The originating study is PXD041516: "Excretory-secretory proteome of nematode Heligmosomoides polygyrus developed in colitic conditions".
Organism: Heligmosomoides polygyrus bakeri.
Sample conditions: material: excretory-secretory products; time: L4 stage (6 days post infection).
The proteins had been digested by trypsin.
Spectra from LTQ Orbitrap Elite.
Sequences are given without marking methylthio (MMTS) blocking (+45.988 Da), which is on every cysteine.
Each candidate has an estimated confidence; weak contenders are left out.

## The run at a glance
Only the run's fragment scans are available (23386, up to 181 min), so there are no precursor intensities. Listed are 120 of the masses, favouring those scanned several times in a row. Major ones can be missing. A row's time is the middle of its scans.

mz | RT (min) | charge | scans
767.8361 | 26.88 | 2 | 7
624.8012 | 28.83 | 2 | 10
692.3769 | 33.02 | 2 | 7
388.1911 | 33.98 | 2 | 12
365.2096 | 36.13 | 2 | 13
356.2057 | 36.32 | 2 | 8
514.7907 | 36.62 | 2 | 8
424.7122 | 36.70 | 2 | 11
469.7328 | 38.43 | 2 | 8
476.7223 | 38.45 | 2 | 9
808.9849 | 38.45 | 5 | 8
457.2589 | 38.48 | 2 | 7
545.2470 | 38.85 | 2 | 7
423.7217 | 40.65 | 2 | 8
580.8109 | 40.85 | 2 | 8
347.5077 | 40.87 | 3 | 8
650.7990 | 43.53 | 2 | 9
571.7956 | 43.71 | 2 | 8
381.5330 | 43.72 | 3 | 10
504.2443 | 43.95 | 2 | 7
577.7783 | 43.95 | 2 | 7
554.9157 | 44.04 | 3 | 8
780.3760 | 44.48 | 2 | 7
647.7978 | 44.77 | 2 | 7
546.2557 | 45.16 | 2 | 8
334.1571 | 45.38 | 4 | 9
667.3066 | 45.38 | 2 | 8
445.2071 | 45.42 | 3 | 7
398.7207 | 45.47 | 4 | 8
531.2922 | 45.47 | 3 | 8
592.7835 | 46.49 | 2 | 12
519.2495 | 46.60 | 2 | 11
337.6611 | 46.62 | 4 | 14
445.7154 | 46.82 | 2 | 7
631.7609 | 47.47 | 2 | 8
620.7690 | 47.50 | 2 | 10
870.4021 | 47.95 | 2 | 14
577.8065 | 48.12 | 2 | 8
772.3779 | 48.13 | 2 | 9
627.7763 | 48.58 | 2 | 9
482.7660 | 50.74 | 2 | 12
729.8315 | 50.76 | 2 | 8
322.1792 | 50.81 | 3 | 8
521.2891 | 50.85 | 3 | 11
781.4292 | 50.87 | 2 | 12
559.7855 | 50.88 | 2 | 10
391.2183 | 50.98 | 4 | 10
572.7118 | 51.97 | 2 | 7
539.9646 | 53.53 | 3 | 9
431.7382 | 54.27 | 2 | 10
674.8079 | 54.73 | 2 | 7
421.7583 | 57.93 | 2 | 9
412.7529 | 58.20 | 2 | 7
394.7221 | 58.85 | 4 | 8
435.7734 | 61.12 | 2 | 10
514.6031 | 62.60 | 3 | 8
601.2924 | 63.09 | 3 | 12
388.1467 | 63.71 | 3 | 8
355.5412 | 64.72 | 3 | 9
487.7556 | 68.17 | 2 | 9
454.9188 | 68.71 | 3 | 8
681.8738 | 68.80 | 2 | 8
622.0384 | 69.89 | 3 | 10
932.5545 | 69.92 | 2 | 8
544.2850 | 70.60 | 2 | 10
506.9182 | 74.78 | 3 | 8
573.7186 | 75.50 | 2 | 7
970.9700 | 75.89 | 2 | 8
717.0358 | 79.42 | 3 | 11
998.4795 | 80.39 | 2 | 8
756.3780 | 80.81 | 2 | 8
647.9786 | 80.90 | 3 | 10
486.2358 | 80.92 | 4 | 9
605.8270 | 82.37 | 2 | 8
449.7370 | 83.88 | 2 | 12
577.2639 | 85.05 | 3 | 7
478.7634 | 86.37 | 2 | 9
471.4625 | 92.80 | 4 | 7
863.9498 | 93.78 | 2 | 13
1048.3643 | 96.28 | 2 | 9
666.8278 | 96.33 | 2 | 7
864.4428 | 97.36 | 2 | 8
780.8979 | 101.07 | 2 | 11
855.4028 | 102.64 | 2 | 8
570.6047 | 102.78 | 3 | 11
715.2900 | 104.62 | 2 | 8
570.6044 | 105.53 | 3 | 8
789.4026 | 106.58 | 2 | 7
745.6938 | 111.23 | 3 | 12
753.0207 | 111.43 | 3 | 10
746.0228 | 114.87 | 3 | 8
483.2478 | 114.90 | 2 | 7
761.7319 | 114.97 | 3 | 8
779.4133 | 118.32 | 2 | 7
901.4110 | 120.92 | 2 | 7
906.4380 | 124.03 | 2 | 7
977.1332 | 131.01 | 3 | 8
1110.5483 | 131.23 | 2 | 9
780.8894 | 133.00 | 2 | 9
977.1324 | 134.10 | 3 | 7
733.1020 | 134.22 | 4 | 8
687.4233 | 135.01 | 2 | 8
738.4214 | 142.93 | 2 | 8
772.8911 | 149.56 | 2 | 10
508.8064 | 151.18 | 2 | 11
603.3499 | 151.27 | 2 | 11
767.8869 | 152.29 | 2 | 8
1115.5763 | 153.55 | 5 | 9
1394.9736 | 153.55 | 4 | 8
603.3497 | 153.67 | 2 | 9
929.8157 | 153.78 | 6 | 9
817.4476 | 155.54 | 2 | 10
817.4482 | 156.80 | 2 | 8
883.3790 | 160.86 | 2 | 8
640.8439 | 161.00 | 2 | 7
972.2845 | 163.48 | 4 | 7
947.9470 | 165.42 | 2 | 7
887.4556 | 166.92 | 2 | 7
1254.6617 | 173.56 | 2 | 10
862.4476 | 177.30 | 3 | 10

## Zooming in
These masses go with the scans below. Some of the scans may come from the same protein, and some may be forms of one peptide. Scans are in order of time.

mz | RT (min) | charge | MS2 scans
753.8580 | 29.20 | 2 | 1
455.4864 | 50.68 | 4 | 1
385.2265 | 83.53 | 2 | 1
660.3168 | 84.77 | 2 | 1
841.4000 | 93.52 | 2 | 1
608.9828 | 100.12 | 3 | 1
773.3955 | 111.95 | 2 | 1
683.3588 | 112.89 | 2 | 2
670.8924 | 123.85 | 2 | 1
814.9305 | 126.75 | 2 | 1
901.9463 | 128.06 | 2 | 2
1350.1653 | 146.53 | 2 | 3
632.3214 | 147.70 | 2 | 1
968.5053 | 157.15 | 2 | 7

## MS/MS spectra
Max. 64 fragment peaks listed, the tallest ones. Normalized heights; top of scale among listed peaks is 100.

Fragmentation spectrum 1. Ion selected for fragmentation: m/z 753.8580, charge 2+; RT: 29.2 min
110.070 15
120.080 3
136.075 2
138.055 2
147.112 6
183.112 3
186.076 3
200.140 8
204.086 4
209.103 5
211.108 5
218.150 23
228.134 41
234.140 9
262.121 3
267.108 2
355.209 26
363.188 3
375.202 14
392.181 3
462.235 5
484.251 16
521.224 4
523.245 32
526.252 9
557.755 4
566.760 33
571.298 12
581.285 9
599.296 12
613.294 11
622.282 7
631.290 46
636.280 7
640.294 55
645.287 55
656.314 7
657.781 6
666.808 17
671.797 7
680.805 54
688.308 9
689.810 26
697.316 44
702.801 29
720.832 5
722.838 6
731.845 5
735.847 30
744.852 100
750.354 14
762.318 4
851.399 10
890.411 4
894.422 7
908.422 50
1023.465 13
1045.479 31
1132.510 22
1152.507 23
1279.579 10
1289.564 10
Proposed peptides:
1. LNFSHGTHEEHAK 99%
Source protein: Pyruvate kinase (A0A183GFG6)
Peak labels: p-H2O++ (744.852), b11++ (645.287), y11++ (640.294), b12++ (680.805), y8 (908.422), y11-H2O++ (631.290), y12++ (697.316), b2 (228.134), y10++ (566.760), y9++ (523.245), y9 (1045.479), y3 (355.209), y2 (218.150), b10 (1152.507), y10 (1132.510), y4 (484.251), imm H (110.070), y6 (750.354), b3 (375.202), b9 (1023.465), a5 (571.298), b5 (599.296), y5 (613.294), y7 (851.399), y11 (1279.579), b11 (1289.564), b5-H2O (581.285), y12-H2O++ (688.308), a2 (200.140), b12-H2O++ (671.797), b8 (894.422), b6 (656.314), b11-H2O++ (636.280), y1 (147.112), HA internal (209.103), b4 (462.235), b2-NH3 (211.108), y10-H2O++ (557.755), y8-H2O (890.411), imm F (120.080), HE internal (267.108)

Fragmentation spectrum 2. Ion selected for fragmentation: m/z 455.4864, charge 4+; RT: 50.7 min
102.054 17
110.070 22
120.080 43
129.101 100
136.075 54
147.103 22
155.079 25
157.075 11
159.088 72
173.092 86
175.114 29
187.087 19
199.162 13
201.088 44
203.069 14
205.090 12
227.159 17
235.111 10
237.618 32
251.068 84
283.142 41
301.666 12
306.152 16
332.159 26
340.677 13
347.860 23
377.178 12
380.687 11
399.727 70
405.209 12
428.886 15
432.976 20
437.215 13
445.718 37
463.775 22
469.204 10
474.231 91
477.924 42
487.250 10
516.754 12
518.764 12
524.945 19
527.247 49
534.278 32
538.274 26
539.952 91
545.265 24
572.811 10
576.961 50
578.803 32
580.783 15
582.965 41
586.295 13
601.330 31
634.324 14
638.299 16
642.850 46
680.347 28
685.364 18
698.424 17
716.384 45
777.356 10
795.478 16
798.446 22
Proposed peptides:
1. AEWFKDDKPVKPSDR at M+1 99%
Source protein: Ig-like domain-containing protein (HPBE_LOCUS5172, A0A3P8AV95)
Peak labels: y4 (474.231), y13+++ (539.952), a2 (173.092), y7++ (399.727), y11++ (642.850), y12++ (716.384), b2 (201.088), imm F (120.080), y12+++ (477.924), y14+++ (582.965), y4++ (237.618), y10++ (578.803), y9+++ (347.860), y7 (798.446), y8++ (463.775), imm E (102.054), y5++ (301.666), y3 (377.178), b6 (777.356), KDDK internal (487.250)

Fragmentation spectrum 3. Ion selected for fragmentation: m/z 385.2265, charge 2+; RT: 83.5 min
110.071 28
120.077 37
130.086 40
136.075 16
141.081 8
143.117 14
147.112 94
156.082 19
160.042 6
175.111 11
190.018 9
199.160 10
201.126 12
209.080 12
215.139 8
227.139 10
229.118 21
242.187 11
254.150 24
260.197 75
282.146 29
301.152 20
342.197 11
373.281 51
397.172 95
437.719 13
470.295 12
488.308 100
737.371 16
Proposed peptides:
1. (pyro)-QVADLIK 99%
Source protein: ERCC4 domain-containing protein (A0A183FNS5)
Peak labels: y4 (488.308), b4 (397.172), y1 (147.112), y2 (260.197), y3 (373.281), y1-NH3 (130.086), b3 (282.146), a3 (254.150), DL internal (229.118), y4-H2O (470.295), y2-H2O (242.187)

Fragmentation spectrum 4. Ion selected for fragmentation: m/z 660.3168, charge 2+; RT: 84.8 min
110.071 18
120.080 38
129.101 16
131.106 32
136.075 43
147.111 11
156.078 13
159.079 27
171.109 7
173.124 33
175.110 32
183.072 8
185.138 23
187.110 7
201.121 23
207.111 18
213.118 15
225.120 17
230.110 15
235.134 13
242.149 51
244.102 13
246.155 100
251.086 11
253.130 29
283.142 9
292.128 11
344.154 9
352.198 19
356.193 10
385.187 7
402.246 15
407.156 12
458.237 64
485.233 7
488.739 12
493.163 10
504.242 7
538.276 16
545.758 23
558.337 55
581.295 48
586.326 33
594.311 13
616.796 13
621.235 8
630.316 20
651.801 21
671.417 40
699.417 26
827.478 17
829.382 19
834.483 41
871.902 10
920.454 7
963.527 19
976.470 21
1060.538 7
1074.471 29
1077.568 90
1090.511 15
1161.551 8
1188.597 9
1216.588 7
Proposed peptides:
1. SAANCQLKPDAR 90%
Source protein: Cysteine protease inhibitor (CPI, L0HAX6)
Peak labels: y2 (246.155), y4 (458.237), y5 (586.326), b10 (1074.471), b2 (159.079), y6 (699.417), y9++ (545.758), y8 (976.470), p-NH3++ (651.801), y7 (827.478), y9 (1090.511), b3 (230.110), y11++ (616.796), y8++ (488.739), b5 (493.163), b4 (344.154), y10 (1161.551)

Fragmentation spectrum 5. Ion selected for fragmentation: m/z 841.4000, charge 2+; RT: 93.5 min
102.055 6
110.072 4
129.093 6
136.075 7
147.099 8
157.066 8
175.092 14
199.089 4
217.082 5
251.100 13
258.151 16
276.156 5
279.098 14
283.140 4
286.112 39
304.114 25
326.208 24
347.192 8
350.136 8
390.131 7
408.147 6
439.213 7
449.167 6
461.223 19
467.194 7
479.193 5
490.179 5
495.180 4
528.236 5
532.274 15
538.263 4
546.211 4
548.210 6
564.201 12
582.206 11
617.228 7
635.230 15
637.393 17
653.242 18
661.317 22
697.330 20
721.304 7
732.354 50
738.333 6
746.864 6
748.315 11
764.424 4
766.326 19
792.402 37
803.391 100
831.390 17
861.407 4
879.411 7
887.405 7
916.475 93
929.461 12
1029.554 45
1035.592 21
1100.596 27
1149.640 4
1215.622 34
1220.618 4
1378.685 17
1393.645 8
Proposed peptides:
1. SSEYDALLAAEANAEK 99%
Source protein: Staphylococcal nuclease domain-containing protein 1 (A0A183FE22)
Peak labels: y8 (803.391), y9 (916.475), y7 (732.354), y10 (1029.554), y12 (1215.622), y11 (1100.596), b3 (304.114), y6 (661.317), b7 (766.326), b6 (653.242), y13 (1378.685), y5 (532.274), b6-H2O (635.230), YD internal (279.098), b5 (582.206), b7-H2O (748.315), YDA internal (350.136), y3 (347.192), imm Y (136.075), b8 (879.411), imm E (102.055), a7 (738.333), b4-H2O (449.167), SE internal (217.082), y2 (276.156), b8-H2O (861.407)

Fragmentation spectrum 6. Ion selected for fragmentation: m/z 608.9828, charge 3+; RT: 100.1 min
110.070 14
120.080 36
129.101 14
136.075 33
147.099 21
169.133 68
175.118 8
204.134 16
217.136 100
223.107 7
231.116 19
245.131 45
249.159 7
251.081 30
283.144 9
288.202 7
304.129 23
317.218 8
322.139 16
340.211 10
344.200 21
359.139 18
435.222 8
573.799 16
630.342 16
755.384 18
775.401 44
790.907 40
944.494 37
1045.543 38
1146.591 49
Proposed peptides:
1. LMASYLTTGFQASHLGK 99%
Source protein: deoxyhypusine synthase (HPBE_LOCUS8155, A0A3P7XL59)
Peak labels: a2 (217.136), y11 (1146.591), b2 (245.131), y15++ (790.907), y10 (1045.543), y9 (944.494), imm F (120.080), imm Y (136.075), ASY-H2O internal (304.129), y14++ (755.384), y12++ (630.342), y2 (204.134), y11++ (573.799), ASY internal (322.139), y1-H2O (129.101), imm H (110.070), ASYL internal (435.222), y3 (317.218)

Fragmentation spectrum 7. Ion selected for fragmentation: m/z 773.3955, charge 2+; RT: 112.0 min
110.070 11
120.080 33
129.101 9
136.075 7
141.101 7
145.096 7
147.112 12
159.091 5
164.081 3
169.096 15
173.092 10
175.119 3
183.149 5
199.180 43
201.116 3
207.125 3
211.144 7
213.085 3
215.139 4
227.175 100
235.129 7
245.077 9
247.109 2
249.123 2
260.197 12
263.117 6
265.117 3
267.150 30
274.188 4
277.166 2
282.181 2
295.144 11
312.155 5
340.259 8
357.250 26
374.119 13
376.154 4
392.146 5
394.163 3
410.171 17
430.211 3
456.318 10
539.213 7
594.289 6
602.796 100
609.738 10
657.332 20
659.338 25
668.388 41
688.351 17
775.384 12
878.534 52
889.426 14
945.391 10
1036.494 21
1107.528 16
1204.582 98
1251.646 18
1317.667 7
Proposed peptides:
1. FFDEEPIPDVPLK 99%
Source protein: PKS_ER domain-containing protein (HPBE_LOCUS6820, A0A3P8BD51)
Peak labels: y8 (878.534), imm F (120.080), a2 (267.150), y3 (357.250), y11 (1251.646), b3 (410.171), DEE internal (374.119), y2 (260.197), y1 (147.112), b2 (295.144), y4 (456.318), y1-H2O (129.101), b4 (539.213), FDE internal (392.146), PDV internal (312.155)

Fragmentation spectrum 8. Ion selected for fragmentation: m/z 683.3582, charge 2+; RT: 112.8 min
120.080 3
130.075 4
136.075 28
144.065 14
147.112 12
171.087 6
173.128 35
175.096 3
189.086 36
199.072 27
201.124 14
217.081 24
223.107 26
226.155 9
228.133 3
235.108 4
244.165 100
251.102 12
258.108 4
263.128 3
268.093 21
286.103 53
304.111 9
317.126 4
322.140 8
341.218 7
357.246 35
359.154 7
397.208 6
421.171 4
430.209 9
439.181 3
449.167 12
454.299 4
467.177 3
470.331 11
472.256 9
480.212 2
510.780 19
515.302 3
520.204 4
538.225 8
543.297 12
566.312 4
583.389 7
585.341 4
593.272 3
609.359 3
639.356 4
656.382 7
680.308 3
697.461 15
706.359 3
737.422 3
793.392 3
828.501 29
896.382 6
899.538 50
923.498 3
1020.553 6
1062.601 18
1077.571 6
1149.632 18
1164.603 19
Proposed peptides:
1. DTSYAMNILLPK 99%
Source protein: SERPIN domain-containing protein (HPBE_LOCUS6112, A0A183FH93)
Peak labels: y2 (244.165), b3-H2O (286.103), y8 (899.538), a2 (189.086), y3 (357.246), y7 (828.501), imm Y (136.075), b2-H2O (199.072), SY-CO internal (223.107), b2 (217.081), y10 (1149.632), y9 (1062.601), y6 (697.461), SY internal (251.102), y1 (147.112), b4-H2O (449.167), y4 (470.331), b3 (304.111), y2-H2O (226.155), AMNI internal (430.209), MNIL internal (472.256), SYA internal (322.140), NIL internal (341.218), b8 (896.382), y10-H2O++ (566.312), b5-H2O (520.204), AMN internal (317.126), NILL internal (454.299), YA internal (235.108), b4 (467.177), a4 (439.181), NI internal (228.133)

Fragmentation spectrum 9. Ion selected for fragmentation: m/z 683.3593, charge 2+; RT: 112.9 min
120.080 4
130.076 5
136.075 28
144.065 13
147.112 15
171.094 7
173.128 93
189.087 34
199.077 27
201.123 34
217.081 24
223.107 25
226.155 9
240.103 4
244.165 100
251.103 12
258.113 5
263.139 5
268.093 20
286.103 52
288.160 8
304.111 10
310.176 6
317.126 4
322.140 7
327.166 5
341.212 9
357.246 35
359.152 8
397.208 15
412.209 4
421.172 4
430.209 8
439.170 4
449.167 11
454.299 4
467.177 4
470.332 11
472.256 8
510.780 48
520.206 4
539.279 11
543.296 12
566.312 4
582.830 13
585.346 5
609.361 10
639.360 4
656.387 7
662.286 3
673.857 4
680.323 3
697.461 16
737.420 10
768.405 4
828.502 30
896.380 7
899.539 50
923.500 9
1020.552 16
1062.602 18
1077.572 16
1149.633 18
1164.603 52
The same precursor as scan 8 and at about the same time. Recurring here: scan 8's y2, y3, y4, y6, y7, y8, y9 and y10.
Proposed peptides:
1. DTSYAMNILLPK 99%
Source protein: SERPIN domain-containing protein (HPBE_LOCUS6112, A0A183FH93)
Peak labels: y2 (244.165), b3-H2O (286.103), y8 (899.539), y3 (357.246), a2 (189.087), y7 (828.502), imm Y (136.075), SY-CO internal (223.107), b2 (217.081), y10 (1149.633), y9 (1062.602), y6 (697.461), y1 (147.112), SY internal (251.103), y4 (470.332), b4-H2O (449.167), b3 (304.111), y2-H2O (226.155), AMNI internal (430.209), MNIL internal (472.256), SYA internal (322.140), b8 (896.380), b5-H2O (520.206), AMN internal (317.126), b4 (467.177), y10-H2O++ (566.312), NILL internal (454.299)

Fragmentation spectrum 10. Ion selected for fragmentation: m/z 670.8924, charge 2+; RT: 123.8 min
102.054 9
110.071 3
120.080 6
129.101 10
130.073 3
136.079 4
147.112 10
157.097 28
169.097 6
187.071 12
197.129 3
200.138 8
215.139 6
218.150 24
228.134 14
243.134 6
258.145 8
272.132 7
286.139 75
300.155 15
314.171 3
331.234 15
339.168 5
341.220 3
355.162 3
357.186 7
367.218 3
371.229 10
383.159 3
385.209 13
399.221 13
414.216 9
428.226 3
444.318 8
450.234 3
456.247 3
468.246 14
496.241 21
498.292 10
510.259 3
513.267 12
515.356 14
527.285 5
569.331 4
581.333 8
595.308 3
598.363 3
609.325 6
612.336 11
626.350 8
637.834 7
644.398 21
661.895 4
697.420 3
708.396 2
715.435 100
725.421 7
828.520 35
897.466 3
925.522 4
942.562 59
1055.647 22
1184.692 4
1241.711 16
Proposed peptides:
1. VGELNIAEALIAK 99%
Source protein: Staphylococcal nuclease domain-containing protein 1 (A0A183FE22)
Peak labels: y7 (715.435), b3 (286.139), y9 (942.562), y8 (828.520), b2 (157.097), y2 (218.150), y10 (1055.647), b5-NH3 (496.241), y6 (644.398), y12 (1241.711), GEL internal (300.155), y3 (331.234), LN internal (228.134), y5 (515.356), b4 (399.221), IAEA internal (385.209), b5 (513.267), GE internal (187.071), y1 (147.112), a2 (129.101), a4 (371.229), imm E (102.054), b6 (626.350), y4 (444.318), a3 (258.145), y2-H2O (200.138), b6-NH3 (609.325), EL internal (243.134), EL-CO internal (215.139), y11 (1184.692), LNI internal (341.220), b9 (897.466), IAE internal (314.171), y7-H2O (697.420)

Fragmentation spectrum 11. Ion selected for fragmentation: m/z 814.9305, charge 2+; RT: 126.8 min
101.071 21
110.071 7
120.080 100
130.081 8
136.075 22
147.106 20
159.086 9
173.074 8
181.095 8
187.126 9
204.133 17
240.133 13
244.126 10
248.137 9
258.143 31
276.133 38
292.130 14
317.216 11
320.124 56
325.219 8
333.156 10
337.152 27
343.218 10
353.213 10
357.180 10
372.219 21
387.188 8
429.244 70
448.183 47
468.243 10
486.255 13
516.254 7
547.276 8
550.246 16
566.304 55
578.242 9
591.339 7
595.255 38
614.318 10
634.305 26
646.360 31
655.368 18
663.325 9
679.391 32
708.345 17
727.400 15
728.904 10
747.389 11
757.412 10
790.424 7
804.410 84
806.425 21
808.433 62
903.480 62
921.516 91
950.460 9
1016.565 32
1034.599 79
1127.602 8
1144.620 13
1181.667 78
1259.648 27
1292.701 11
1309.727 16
Proposed peptides:
1. DGFQFLLEIHGPQK 90%
Source protein: Ig-like domain-containing protein (HPBE_LOCUS5172, A0A3P8AV95)
Peak labels: imm F (120.080), y8 (921.516), y9 (1034.599), y10 (1181.667), y4 (429.244), y7 (808.433), b3 (320.124), y5 (566.304), b4 (448.183), FQ internal (276.133), b5 (595.255), y6 (679.391), y2-NH3 (258.143), y11-H2O++ (646.360), imm Q (101.071), y3 (372.219), y11++ (655.368), y11 (1309.727), a3 (292.130), y11-NH3 (1292.701), y12++ (728.904), GFQ internal (333.156), y13++ (757.412), b8 (950.460), FQ-CO internal (248.137), y10++ (591.339), y7-H2O (790.424), imm H (110.071)

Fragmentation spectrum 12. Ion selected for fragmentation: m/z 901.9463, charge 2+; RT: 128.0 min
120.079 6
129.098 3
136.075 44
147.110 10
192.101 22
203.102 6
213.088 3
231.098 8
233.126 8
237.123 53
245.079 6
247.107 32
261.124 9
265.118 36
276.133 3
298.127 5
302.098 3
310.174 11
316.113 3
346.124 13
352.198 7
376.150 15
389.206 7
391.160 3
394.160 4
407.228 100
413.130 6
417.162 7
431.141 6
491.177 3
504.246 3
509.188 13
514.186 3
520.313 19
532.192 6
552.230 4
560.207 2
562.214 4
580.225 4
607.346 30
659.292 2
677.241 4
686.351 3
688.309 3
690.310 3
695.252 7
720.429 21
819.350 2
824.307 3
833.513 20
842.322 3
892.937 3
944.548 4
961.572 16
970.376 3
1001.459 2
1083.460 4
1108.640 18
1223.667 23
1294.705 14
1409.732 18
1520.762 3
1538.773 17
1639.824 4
Proposed peptides:
1. YTEDADFQLLSLPYK 99%
Source protein: SERPIN domain-containing protein (HPBE_LOCUS6112, A0A183FH93)
Peak labels: y3 (407.228), a2 (237.123), imm Y (136.075), b2 (265.118), b2-H2O (247.107), y5 (607.346), y10 (1223.667), y6 (720.429), y7 (833.513), y4 (520.313), y9 (1108.640), y12 (1409.732), y13 (1538.773), y8 (961.572), b3-H2O (376.150), y11 (1294.705), TED internal (346.124), b4 (509.188), y2 (310.174), PY internal (261.124), TE internal (231.098), b6 (695.252), TEDA internal (417.162), EDAD internal (431.141), ED internal (245.079), TE-CO internal (203.102), imm F (120.079), b5-H2O (562.214), a5 (552.230), b5 (580.225), b6-H2O (677.241), y8-NH3 (944.548), b3 (394.160), b9 (1083.460), y14 (1639.824), b4-H2O (491.177), p-H2O++ (892.937), DFQ internal (391.160), FQ internal (276.133), DFQL internal (504.246), b8 (970.376), EDA internal (316.113), DAD internal (302.098), TE-H2O internal (213.088), y13-H2O (1520.762), b7 (842.322), b7-H2O (824.307)

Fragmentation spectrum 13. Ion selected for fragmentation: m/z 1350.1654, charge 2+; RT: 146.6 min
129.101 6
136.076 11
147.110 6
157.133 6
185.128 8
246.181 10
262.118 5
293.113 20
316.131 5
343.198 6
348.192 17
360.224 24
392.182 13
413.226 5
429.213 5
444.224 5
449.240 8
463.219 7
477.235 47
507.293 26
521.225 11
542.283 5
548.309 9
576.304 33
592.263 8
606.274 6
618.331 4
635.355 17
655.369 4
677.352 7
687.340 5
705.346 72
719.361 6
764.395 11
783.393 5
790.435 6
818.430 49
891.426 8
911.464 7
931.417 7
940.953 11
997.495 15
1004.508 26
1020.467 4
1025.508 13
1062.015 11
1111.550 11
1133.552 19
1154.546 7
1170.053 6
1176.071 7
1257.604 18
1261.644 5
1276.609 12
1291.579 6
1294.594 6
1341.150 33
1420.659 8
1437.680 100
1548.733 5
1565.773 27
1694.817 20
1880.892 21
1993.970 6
Proposed peptides:
1. AIYEVELWEKPWENFEQFNVK at M+1 99%
Source protein: Cysteine protease inhibitor (CPI, L0HAX6)
Peak labels: y11 (1437.680), b6 (705.346), b7 (818.430), b4 (477.235), p-NH3++ (1341.150), b5 (576.304), y12 (1565.773), b8 (1004.508), y4 (507.293), y3 (360.224), y14 (1880.892), YE internal (293.113), y13 (1694.817), b9 (1133.552), y19++ (1257.604), y5 (635.355), b3 (348.192), y15++ (997.495), y8 (1025.508), YEV internal (392.182), b20++ (1276.609), YEVE internal (521.225), imm Y (136.076), y6 (764.395), y17++ (1111.550), y16++ (1062.015), y14++ (940.953), y2 (246.181), a5 (548.309), a4 (449.240), b2 (185.128), y11-NH3 (1420.659), a6 (677.352), y7 (911.464), y9 (1154.546), y18++ (1176.071), y3-NH3 (343.198), a7 (790.435), y1-H2O (129.101), a2 (157.133), y15 (1993.970), b18++ (1170.053), NF internal (262.118), y12++ (783.393), WEK internal (444.224), ELW internal (429.213), b6-H2O (687.340), WE internal (316.131), b10 (1261.644), y5-NH3 (618.331)

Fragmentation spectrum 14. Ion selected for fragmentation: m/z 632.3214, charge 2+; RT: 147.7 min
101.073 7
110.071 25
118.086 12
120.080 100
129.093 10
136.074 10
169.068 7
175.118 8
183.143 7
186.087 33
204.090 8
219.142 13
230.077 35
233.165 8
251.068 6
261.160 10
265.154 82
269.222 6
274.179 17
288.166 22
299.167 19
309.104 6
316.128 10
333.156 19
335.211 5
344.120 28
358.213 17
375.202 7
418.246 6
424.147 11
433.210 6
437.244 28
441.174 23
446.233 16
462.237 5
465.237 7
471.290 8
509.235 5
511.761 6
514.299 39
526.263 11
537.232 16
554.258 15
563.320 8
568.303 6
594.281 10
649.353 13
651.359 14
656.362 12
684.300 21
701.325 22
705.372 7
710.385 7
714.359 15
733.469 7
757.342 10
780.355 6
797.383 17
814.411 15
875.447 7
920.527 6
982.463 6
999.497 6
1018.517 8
Proposed peptides:
1. DNNPLFIGQFV 99%
Source protein: SERPIN domain-containing protein (HPBE_LOCUS6112, A0A183FH93)
Peak labels: imm F (120.080), y2 (265.154), b2 (230.077), GQ internal (186.087), b3 (344.120), b4 (441.174), b6 (701.325), b6-NH3 (684.300), GQF internal (333.156), b7-NH3 (797.383), PLF internal (358.213), b5-NH3 (537.232), b5 (554.258), b7 (814.411), y1 (118.086), b4-NH3 (424.147), a5 (526.263), a3 (316.128), LF internal (261.160), LF-CO internal (233.165), y5 (563.320), y6 (710.385), y3-H2O (375.202), imm Q (101.073), y8 (920.527), y4-NH3 (433.210), b9 (999.497), b9-NH3 (982.463)

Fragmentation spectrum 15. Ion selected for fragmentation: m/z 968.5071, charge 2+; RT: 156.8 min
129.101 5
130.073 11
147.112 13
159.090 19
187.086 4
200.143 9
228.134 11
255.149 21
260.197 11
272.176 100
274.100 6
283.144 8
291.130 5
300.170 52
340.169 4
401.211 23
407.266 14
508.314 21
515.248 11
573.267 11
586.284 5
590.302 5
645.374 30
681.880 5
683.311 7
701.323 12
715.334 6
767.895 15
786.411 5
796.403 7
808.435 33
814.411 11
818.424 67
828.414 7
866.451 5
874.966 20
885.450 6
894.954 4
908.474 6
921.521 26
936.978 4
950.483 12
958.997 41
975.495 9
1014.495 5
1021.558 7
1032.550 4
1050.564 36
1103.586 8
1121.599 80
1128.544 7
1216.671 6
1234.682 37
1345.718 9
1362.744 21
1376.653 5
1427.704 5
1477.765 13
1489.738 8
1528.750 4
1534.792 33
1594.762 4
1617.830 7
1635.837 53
Proposed peptides: no confident match
A peptide near this m/z would explain some peaks: WLTGDQLAELYHTFIK, 2+, precursor 968.00. Ions: y1 (147.112), y2 (260.197), b2 (300.170), y3 (407.266), y4 (508.314), b5 (573.267), y5 (645.374), b6 (701.323), y6 (808.435), b7 (814.411), b8 (885.450), y7 (921.521), b9 (1014.495), y8 (1050.564), y9 (1121.599), y10 (1234.682), y11 (1362.744), b12 (1427.704), y12 (1477.765), b13 (1528.750), y13 (1534.792), y14 (1635.837)

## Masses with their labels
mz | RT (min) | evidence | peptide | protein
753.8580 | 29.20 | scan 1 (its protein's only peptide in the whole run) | LNFSHGTHEEHAK | Pyruvate kinase (A0A183GFG6) (rests on one peptide)
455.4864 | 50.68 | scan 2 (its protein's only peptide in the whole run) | AEWFKDDKPVKPSDR at M+1 | Ig-like domain-containing protein (A0A3P8AV95) (rests on one peptide)
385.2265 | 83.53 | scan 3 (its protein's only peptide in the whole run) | (pyro)-QVADLIK | ERCC4 domain-containing protein (A0A183FNS5) (rests on one peptide)
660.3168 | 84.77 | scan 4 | SAANCQLKPDAR | CPI
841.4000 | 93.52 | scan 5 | SSEYDALLAAEANAEK | Staphylococcal nuclease domain-containing protein 1 (A0A183FE22)
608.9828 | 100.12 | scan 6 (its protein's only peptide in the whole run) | LMASYLTTGFQASHLGK | deoxyhypusine synthase (A0A3P7XL59) (rests on one peptide)
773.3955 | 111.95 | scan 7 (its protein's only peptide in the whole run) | FFDEEPIPDVPLK | PKS_ER domain-containing protein (A0A3P8BD51) (rests on one peptide)
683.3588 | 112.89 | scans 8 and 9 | DTSYAMNILLPK | SERPIN domain-containing protein (A0A183FH93)
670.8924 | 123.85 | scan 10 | VGELNIAEALIAK | Staphylococcal nuclease domain-containing protein 1 (A0A183FE22)
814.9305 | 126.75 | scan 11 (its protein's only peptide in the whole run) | DGFQFLLEIHGPQK | Ig-like domain-containing protein (A0A3P8AV95) (rests on one peptide)
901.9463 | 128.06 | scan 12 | YTEDADFQLLSLPYK | SERPIN domain-containing protein (A0A183FH93)
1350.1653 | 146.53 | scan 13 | AIYEVELWEKPWENFEQFNVK at M+1 | CPI
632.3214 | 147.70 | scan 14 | DNNPLFIGQFV | SERPIN domain-containing protein (A0A183FH93)
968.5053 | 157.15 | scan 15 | unknown | -

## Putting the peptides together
- Scans 2 and 11: 2 peptides of Ig-like domain-containing protein (HPBE_LOCUS5172, A0A3P8AV95). These scans cover residues 132-146 and 159-172 of its 198 residues.
- Scans 4 and 13: 2 peptides of Cysteine protease inhibitor (CPI, L0HAX6). These scans cover residues 99-110 and 112-132 of its 143 residues.
- Scans 5 and 10: 2 peptides of Staphylococcal nuclease domain-containing protein 1 (A0A183FE22). These scans cover residues 429-441 and 457-472 of its 899 residues.
- Scans 8, 9, 12 and 14: 3 peptides of SERPIN domain-containing protein (HPBE_LOCUS6112, A0A183FH93). These scans cover residues 170-196 and 322-332 of its 334 residues.